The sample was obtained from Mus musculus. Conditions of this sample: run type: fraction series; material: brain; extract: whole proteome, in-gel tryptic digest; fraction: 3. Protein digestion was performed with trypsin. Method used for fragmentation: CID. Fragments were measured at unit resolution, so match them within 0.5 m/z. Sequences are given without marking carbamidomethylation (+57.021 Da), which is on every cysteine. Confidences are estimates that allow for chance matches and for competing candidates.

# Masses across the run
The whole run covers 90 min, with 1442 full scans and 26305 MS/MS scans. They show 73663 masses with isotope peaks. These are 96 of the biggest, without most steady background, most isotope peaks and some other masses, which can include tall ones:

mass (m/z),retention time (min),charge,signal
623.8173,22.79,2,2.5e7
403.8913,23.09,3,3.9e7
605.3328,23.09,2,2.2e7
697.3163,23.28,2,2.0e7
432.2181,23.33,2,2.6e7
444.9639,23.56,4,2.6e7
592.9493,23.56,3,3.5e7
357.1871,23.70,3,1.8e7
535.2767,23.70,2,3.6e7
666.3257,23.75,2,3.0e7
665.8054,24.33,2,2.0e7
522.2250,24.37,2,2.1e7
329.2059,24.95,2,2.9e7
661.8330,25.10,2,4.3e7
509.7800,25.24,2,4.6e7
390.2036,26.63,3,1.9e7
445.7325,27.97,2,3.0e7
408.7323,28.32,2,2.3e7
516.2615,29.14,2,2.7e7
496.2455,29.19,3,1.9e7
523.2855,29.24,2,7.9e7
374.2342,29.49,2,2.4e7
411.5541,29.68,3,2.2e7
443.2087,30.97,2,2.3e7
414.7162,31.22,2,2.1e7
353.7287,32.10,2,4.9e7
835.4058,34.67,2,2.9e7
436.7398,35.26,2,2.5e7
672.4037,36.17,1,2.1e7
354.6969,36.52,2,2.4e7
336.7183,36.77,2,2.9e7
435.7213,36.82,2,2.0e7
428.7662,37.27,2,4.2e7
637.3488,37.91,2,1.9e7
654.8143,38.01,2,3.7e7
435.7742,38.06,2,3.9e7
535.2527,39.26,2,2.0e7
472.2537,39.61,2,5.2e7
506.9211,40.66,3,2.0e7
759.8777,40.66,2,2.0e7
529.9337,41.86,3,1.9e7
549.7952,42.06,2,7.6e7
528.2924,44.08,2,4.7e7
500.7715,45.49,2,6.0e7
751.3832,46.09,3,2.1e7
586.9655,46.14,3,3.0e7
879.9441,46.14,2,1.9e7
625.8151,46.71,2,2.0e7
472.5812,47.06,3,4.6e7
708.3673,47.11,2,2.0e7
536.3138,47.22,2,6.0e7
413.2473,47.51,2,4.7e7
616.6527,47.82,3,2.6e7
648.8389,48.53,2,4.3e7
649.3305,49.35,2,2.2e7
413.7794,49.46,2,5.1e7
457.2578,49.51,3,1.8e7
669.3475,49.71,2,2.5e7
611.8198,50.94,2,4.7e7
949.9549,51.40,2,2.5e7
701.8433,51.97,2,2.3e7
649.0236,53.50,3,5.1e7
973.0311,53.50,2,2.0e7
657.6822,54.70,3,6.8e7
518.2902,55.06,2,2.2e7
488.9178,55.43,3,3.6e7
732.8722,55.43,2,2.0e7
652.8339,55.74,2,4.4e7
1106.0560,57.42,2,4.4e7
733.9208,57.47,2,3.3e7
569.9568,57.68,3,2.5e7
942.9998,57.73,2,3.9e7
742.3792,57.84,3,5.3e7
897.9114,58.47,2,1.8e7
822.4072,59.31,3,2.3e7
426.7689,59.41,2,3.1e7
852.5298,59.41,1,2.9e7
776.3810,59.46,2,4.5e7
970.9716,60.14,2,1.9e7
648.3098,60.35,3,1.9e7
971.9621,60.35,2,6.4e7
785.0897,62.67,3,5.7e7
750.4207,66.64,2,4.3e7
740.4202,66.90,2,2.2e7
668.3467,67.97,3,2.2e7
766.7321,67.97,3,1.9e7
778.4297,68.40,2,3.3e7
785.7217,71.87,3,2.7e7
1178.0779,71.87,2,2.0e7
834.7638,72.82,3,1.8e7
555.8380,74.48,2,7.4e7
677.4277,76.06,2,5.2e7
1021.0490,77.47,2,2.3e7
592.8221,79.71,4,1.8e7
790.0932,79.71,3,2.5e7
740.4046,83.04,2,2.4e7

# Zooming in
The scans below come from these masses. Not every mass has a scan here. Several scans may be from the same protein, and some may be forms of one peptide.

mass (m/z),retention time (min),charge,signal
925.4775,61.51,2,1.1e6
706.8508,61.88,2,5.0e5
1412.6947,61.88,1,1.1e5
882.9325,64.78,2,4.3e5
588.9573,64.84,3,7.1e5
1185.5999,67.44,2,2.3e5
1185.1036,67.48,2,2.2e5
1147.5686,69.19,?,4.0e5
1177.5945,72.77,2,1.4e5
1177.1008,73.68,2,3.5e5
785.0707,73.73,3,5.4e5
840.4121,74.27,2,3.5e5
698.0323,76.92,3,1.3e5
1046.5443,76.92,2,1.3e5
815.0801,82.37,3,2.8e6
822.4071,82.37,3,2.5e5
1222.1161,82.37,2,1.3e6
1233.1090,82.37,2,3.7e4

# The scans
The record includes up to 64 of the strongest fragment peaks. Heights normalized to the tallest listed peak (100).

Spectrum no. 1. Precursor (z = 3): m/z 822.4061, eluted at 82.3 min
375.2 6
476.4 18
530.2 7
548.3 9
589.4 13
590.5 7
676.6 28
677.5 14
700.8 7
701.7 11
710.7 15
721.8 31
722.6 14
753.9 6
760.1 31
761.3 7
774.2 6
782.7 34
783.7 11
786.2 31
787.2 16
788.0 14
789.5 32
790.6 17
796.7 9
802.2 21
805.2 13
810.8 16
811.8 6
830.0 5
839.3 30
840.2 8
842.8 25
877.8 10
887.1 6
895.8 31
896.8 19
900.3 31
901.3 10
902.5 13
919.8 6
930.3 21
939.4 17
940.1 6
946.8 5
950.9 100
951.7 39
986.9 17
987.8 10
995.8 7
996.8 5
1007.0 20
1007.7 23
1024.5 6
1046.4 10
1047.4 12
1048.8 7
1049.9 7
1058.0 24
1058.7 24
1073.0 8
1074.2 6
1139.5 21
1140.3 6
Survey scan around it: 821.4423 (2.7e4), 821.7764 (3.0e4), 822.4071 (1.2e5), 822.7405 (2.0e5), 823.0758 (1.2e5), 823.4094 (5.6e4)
Fragment annotation:
  950.9 y17++
  782.7 b14++ or b7
  789.5 y7
  721.8 y13++
  900.3 y16++
  786.2 y14++
  895.8 b16++ or b8
  839.3 b15++
  676.6 y6
  842.8 y15++
  1058.0 y19++
  1139.5 y20++
  930.3 b17-H2O++
  476.4 y4
  986.9 b18-H2O++
  939.4 b17++
  790.6 y7 isotope
  677.5 y6 isotope
  589.4 y5
  902.5 y8
  1046.4 b19++
  995.8 b18++
  375.2 y3
  1024.5 b9
  830.0 b15-H2O++
Candidate: TSYTLTDLEPGAEYIISITAER + a sodium ion in place of a proton (+21.982 Da) (site open) (prob. 90%)

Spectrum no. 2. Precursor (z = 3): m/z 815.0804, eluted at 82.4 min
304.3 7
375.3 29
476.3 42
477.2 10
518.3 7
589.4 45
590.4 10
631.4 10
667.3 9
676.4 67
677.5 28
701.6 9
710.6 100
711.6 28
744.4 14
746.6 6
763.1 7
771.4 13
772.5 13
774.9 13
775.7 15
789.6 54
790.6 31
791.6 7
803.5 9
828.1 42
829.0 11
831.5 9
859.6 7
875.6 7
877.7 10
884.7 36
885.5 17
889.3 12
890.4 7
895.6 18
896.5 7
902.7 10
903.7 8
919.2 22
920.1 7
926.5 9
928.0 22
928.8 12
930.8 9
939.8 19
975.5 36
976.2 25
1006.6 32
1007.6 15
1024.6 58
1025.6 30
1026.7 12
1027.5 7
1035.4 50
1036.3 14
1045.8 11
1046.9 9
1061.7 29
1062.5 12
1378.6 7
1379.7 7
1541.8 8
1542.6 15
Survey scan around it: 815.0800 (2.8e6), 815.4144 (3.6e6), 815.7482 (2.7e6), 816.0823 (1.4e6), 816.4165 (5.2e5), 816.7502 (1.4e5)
Compared with scan 1, this peptide measures about 21.98 Da lighter. The peaks in common include that scan's b9, y3, y4, y5, y6, y7 and y8. Shifted by that mass, divided by the ion's charge: that scan's b15++ to 828.1, b17++ to 928.0, b19++ to 1035.4, y13++ to 710.6, y14++ to 774.9.
Fragment annotation:
  710.6 y13++
  676.4 y6
  1024.6 b9
  789.6 y7
  1035.4 b19++
  589.4 y5
  476.3 y4
  828.1 b15++
  884.7 b16++
  975.5 b18-H2O++
  1006.6 b9-H2O
  790.6 y7 isotope
  1025.6 b9 isotope
  375.3 y3
  1061.7 b20-H2O++
  677.5 y6 isotope
  919.2 b17-H2O++
  928.0 b17++
  939.8 y17++
  895.6 b8
  1007.6 b9-H2O isotope
  774.9 y14++
  771.4 b14++
  889.3 y16++
  477.2 y4 isotope
  590.4 y5 isotope
  902.7 y8
  831.5 y15++
  667.3 b6
  701.6 y13-H2O++
  1541.8 b14
  896.5 b8 isotope
  1379.7 b13 isotope
  875.6 b16-H2O++
  304.3 y2
  1378.6 b13
Candidate: TSYTLTDLEPGAEYIISITAER (prob. 99%)

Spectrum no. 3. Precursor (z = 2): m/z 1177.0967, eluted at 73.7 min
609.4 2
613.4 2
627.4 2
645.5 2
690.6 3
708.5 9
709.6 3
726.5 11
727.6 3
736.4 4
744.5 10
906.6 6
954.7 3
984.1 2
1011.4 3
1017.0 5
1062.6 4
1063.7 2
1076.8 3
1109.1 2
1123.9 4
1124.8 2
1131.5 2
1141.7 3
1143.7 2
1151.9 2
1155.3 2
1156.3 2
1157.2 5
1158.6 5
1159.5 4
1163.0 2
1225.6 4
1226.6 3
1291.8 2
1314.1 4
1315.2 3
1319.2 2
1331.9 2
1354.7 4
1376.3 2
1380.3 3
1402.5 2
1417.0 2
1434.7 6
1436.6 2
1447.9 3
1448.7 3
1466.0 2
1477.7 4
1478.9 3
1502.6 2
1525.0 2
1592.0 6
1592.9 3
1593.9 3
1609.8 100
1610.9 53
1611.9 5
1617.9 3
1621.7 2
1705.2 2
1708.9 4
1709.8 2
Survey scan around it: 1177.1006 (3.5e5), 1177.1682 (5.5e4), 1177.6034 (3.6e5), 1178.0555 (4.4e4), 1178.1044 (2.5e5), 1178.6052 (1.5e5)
Fragment annotation:
  1609.8 y16
  1610.9 y16 isotope
  726.5 b7-H2O
  744.5 b7
  906.6 y9
  1592.0 y16-H2O
  1062.6 y11
  736.4 y7
  1225.6 y12
  1708.9 y17
  1354.7 y13
  1447.9 b14
  1226.6 y12 isotope
  727.6 b7-H2O isotope
  1617.9 b16
  1291.8 b12
  627.4 b6-H2O
  613.4 y12++
  1709.8 y17 isotope
  645.5 b6
  1063.7 y11 isotope
Candidate: TTLTDLVPGTEYGVGISAVMNSK (prob. 90%)

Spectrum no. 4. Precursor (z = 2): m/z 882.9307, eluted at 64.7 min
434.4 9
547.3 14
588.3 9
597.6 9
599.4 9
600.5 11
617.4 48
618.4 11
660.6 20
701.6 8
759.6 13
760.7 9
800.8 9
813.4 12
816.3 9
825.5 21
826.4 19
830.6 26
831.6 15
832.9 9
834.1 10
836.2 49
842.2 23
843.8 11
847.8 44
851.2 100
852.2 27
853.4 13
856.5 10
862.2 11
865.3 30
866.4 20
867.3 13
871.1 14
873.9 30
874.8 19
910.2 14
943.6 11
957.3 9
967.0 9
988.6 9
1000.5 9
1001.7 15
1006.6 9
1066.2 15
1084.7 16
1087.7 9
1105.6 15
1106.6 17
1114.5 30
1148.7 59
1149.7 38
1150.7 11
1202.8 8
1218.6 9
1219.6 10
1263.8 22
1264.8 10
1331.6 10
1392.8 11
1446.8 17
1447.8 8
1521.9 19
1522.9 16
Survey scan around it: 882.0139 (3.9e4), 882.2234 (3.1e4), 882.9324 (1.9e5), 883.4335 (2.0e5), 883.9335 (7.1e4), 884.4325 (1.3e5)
Fragment annotation:
  1148.7 y10
  617.4 b5
  1149.7 y10 isotope
  1263.8 y11
  825.5 y14++
  660.6 y6
  1521.9 y13
  1446.8 b12
  1522.9 y13 isotope
  1001.7 y9
  1105.6 b9
  547.3 y5
  759.6 y7
  618.4 b5 isotope
  1392.8 y12
  1264.8 y11 isotope
  1218.6 b10
  434.4 y4
  988.6 b8-H2O
  599.4 b5-H2O
  1006.6 b8
  1447.8 b12 isotope
Candidate: DKEEDM(+15.99)LEVLLDATK (prob. 99%)

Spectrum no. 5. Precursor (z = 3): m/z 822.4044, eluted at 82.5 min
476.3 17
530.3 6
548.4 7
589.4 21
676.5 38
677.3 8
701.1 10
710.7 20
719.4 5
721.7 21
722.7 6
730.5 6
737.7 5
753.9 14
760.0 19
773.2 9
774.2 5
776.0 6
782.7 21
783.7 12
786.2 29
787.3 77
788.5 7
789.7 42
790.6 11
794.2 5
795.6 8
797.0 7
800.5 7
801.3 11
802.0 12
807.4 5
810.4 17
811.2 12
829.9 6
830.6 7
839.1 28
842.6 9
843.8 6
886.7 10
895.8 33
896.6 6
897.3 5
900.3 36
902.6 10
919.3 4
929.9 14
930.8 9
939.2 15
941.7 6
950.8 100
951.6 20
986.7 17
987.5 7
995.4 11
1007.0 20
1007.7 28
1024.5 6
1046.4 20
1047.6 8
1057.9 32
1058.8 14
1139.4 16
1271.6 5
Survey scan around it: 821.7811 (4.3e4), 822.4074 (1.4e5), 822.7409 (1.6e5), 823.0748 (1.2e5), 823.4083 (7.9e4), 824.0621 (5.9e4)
Same precursor as scan 1 and at about the same time. A modification may sit on another residue here, which would move the fragments between the two sites. Recurring here: scan 1's y7, y8, y14++, y15++, y16++, y17++, y19++ and y20++.
Fragment annotation:
  950.8 y17++
  789.7 y7
  676.5 y6
  900.3 y16++
  895.8 b16++
  1057.9 y19++
  786.2 y14++
  839.1 b15++
  589.4 y5
  782.7 b14++ or b7
  1007.0 y18++
  1046.4 b9
  710.7 y13++
  986.7 b18-H2O++
  476.3 y4
  1139.4 y20++
  939.2 b17++
  790.6 y7 isotope
  902.6 y8
  701.1 b13++
  886.7 b16-H2O++
  842.6 y15++
  677.3 y6 isotope
  548.4 b5-H2O
  829.9 b15-H2O++
  941.7 y17-H2O++
  1271.6 b12
Candidate: TSYTLTDLEPGAEYIISITAER and a sodium ion in place of a proton (+21.982 Da), position not fixed by the fragments (prob. 90%)

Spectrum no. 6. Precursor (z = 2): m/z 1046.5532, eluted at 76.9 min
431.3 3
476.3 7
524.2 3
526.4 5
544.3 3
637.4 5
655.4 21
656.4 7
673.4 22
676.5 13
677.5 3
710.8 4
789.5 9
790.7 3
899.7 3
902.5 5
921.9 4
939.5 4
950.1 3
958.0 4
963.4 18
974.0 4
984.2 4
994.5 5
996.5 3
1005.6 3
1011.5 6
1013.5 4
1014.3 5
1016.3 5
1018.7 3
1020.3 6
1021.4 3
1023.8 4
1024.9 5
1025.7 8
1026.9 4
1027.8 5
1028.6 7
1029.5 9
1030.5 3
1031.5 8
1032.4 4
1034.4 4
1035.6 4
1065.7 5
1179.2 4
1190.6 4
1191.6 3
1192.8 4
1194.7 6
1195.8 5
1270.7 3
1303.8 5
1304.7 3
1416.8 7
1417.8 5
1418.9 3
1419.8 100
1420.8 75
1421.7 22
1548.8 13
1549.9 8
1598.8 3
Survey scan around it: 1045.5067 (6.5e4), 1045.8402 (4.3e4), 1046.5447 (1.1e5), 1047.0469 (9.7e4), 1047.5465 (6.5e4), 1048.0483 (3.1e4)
Compared with scan 2, the neutral mass is about 351.13 Da lighter. Recurring here: that scan's y4, y6, y7, y8 and y17++. Moved by the same mass: scan 2's b8 to 544.3 (b5 here), b9 to 673.4 (b6 here), b14 to 1190.6 (b11 here).
Fragment annotation:
  1419.8 y13
  1420.8 y13 isotope
  673.4 b6
  655.4 b6-H2O
  1548.8 y14
  676.5 y6
  789.5 y7
  1549.9 y14 isotope
  476.3 y4
  1416.8 b13
  1194.7 y10
  1065.7 y9
  1417.8 b13 isotope
  902.5 y8
  1195.8 y10 isotope
  1303.8 b12
  526.4 b5-H2O
  939.5 y17++
  1190.6 b11
  790.7 y7 isotope
  431.3 b4
  1191.6 b11 isotope
  677.5 y6 isotope
  544.3 b5
Candidate: TLTDLEPGAEYIISITAER (prob. 99%)

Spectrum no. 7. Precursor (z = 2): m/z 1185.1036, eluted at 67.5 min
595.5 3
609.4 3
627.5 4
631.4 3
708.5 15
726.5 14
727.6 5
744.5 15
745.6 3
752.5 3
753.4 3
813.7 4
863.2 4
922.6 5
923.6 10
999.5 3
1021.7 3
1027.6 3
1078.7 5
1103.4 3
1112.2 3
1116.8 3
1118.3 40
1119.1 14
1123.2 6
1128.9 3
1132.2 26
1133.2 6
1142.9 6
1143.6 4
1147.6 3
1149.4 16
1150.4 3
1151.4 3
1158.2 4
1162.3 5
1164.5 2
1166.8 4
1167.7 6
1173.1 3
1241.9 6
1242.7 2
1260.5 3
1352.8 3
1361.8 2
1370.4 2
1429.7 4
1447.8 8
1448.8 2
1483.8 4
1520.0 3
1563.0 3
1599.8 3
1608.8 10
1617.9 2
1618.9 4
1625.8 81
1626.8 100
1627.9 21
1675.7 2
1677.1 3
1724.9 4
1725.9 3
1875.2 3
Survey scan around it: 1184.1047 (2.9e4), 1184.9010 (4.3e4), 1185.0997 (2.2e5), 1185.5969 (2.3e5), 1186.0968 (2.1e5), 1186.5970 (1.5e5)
Compared with scan 3, this peptide measures about 16.01 Da heavier. Recurring here: that scan's b7, b14 and b16. Shifted by that mass: that scan's y7 to 752.5, y9 to 922.6, y11 to 1078.7, y16 to 1625.8, y17 to 1724.9.
Fragment annotation:
  1626.8 y16 isotope
  1625.8 y16
  744.5 b7
  726.5 b7-H2O
  1608.8 y16-NH3
  1447.8 b14
  922.6 y9
  727.6 b7-H2O isotope
  1078.7 y11
  627.5 b6-H2O
  1724.9 y17
  752.5 y7
  1875.2 b19
  999.5 b10
  745.6 b7 isotope
  1599.8 b16-H2O
  1725.9 y17 isotope
  1352.8 y13-H2O
  1021.7 y10
  1027.6 y20++
  1448.8 b14 isotope
  1617.9 b16
Candidate: TTLTDLVPGTEYGVGISAVM(+15.99)NSK (prob. 90%)

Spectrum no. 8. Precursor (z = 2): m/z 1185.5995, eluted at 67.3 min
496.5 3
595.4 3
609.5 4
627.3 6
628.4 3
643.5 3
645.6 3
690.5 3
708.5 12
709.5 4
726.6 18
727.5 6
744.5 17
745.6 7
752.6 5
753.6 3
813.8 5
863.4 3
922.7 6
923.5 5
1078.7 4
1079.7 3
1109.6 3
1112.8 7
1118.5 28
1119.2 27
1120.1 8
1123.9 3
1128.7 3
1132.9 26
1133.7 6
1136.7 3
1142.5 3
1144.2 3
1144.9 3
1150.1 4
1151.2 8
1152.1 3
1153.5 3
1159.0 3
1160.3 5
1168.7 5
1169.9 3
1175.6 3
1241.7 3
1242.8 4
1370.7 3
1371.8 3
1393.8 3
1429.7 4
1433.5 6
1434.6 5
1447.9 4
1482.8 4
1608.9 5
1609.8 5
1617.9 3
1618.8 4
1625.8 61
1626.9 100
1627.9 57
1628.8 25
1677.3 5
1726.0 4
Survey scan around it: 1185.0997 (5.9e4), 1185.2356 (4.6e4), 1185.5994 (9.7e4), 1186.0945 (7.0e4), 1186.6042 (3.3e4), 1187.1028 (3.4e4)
Against scan 7, this peptide measures about 0.99 Da heavier. The peaks in common include scan 7's b7, b14 and b16.
Fragment annotation:
  1626.9 y16
  1627.9 y16 isotope
  726.6 b7-H2O
  744.5 b7
  745.6 b7 isotope
  627.3 b6-H2O
  727.5 b7-H2O isotope
  1608.9 y16-H2O
  1726.0 y17
  1447.9 b14
  1242.8 y12
  1429.7 b14-H2O
  1618.8 b16 isotope
  1128.7 b11
  595.4 y5
  1617.9 b16
  1371.8 y13
  628.4 b6-H2O isotope
Candidate: TTLTDLVPGTEYGVGISAVM(+15.99)N(+0.98)SK (prob. 85%)

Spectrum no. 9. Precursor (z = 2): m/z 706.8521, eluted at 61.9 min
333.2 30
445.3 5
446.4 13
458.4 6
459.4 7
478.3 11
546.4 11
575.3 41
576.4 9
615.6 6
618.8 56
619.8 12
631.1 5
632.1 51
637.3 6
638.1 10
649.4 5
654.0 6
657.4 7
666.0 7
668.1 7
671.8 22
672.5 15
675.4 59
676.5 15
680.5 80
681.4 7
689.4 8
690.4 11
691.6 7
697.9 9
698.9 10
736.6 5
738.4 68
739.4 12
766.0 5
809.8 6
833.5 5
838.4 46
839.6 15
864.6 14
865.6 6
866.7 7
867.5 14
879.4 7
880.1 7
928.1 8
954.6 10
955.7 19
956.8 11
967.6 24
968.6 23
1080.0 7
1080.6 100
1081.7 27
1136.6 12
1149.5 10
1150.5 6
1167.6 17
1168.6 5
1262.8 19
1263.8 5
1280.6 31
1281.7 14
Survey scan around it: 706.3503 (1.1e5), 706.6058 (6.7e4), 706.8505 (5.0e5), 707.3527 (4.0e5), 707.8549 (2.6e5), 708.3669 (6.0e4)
Fragment annotation:
  1080.6 b9
  738.4 y6
  675.4 b6
  838.4 b7
  575.3 y5
  1280.6 b11
  333.2 y3
  1081.7 b9 isotope
  967.6 b8
  1262.8 b11-H2O
  1167.6 b10
  839.6 b7 isotope
  676.5 b6 isotope
  867.5 y7
  446.4 y4
  1136.6 y10
  739.4 y6 isotope
  546.4 b5
  697.9 precursor-H2O++
  576.4 y5 isotope
  657.4 b6-H2O
  1263.8 b11-H2O isotope
  445.3 b4
  1168.6 b10 isotope
Candidate: LYPATEYEISLN (prob. 99%)

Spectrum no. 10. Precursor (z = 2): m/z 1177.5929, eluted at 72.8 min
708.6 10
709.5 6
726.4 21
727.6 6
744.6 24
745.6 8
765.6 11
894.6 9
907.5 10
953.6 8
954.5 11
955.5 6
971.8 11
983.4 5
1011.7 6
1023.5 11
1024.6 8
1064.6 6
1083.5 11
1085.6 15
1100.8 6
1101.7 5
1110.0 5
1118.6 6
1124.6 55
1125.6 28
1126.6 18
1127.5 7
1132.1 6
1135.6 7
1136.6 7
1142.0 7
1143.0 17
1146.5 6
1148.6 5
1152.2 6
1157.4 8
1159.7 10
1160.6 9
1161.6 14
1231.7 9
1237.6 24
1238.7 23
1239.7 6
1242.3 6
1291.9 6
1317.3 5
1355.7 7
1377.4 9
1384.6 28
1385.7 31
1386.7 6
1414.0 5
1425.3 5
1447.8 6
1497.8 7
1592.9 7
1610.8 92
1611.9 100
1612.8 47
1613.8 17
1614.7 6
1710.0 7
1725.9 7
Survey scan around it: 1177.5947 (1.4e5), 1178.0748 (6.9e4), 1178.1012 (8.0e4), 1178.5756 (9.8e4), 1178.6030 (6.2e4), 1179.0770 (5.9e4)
Fragment annotation:
  1611.9 y16 isotope
  1610.8 y16
  744.6 b7
  726.4 b7-H2O
  907.5 y9
  745.6 b7 isotope
  1710.0 y17
  1592.9 y16-H2O
  1355.7 y13
  727.6 b7-H2O isotope
  1447.8 b14
Candidate: TTLTDLVPGTEYGVGISAVMN(+0.98)SK (prob. 40%)

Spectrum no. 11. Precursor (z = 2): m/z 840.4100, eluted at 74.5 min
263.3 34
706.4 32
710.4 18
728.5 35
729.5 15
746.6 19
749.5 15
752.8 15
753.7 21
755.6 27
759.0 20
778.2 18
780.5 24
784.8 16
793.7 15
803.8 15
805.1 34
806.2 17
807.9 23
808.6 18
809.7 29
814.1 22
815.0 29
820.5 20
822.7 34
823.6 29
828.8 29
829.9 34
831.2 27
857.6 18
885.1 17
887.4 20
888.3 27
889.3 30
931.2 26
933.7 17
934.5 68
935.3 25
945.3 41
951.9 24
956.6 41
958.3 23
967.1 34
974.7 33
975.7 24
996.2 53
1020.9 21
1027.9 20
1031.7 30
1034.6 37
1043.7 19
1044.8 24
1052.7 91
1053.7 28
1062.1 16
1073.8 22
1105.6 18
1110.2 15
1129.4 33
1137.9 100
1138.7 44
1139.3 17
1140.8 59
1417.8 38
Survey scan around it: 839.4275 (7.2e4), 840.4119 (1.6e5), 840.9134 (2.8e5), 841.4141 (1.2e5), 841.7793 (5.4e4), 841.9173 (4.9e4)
Fragment annotation:
  934.5 y7
  956.6 b9-H2O
  1417.8 b12
  263.3 y2
  706.4 y5
  935.3 y7 isotope
  746.6 b7
  857.6 b8-H2O
Candidate: TITETTVEVQWEPF (prob. 40%)

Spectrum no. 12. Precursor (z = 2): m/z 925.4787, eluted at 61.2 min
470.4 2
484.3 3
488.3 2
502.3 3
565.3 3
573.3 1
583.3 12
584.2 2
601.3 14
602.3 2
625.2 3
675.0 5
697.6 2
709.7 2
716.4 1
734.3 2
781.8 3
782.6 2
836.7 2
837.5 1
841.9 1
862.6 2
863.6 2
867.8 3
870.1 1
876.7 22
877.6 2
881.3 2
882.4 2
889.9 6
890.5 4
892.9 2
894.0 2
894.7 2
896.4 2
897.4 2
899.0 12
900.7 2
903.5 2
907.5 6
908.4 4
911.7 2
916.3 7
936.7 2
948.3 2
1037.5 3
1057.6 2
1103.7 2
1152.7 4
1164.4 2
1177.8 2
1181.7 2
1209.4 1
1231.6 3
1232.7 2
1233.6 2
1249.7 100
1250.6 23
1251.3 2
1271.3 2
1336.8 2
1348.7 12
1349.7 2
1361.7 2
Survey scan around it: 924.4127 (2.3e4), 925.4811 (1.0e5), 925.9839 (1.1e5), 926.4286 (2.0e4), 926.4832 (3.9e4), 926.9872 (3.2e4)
Fragment annotation:
  1249.7 y11
  1250.6 y11 isotope
  601.3 b6
  583.3 b6-H2O
  1348.7 y12
  675.0 y12++
  1152.7 y10
  502.3 b5
  484.3 b5-H2O
  1037.5 y9
  625.2 y11++
  1231.6 y11-H2O
  1349.7 y12 isotope
  602.3 b6 isotope
  584.2 b6-H2O isotope
Candidate: LDSSVVPN(+0.98)TVTEFAITR (prob. 90%)

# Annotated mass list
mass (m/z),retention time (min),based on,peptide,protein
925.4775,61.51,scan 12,LDSSVVPN(+0.98)TVTEFAITR,Tnr
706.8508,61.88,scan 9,LYPATEYEISLN,Tnr
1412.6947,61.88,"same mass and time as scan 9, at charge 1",LYPATEYEISLN,Tnr
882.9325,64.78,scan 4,DKEEDM(+15.99)LEVLLDATK,Tnr
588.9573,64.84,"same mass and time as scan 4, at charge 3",DKEEDM(+15.99)LEVLLDATK,Tnr
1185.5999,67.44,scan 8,TTLTDLVPGTEYGVGISAVM(+15.99)N(+0.98)SK,Tnr
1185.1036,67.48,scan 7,TTLTDLVPGTEYGVGISAVM(+15.99)NSK,Tnr
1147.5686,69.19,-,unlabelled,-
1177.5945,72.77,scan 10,TTLTDLVPGTEYGVGISAVMN(+0.98)SK (only a guess),"Tnr, if the peptide is right"
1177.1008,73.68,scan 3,TTLTDLVPGTEYGVGISAVMNSK,Tnr
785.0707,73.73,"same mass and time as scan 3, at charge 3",TTLTDLVPGTEYGVGISAVMNSK,Tnr
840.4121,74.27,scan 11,TITETTVEVQWEPF (only a guess),"Tnr, if the peptide is right"
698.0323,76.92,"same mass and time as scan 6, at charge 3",TLTDLEPGAEYIISITAER,Tnr
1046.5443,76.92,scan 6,TLTDLEPGAEYIISITAER,Tnr
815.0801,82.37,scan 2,TSYTLTDLEPGAEYIISITAER,Tnr
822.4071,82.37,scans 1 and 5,"TSYTLTDLEPGAEYIISITAER plus a sodium ion in place of a proton (+21.982 Da), site not determined",Tnr
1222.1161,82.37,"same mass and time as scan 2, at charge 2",TSYTLTDLEPGAEYIISITAER,Tnr
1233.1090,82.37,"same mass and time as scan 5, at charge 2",TSYTLTDLEPGAEYIISITAER with a sodium ion in place of a proton (+21.982 Da); the site is not settled,Tnr

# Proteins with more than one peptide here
- Scans 1, 2, 3, 4, 5, 6, 7, 8, 9 and 12: 6 peptides of Tenascin-R (Tnr, Q8BYI9). These scans cover residues 651-673, 737-758, 812-826 and 906-934 of its 1358 residues. Scans 10 and 11 may belong here too.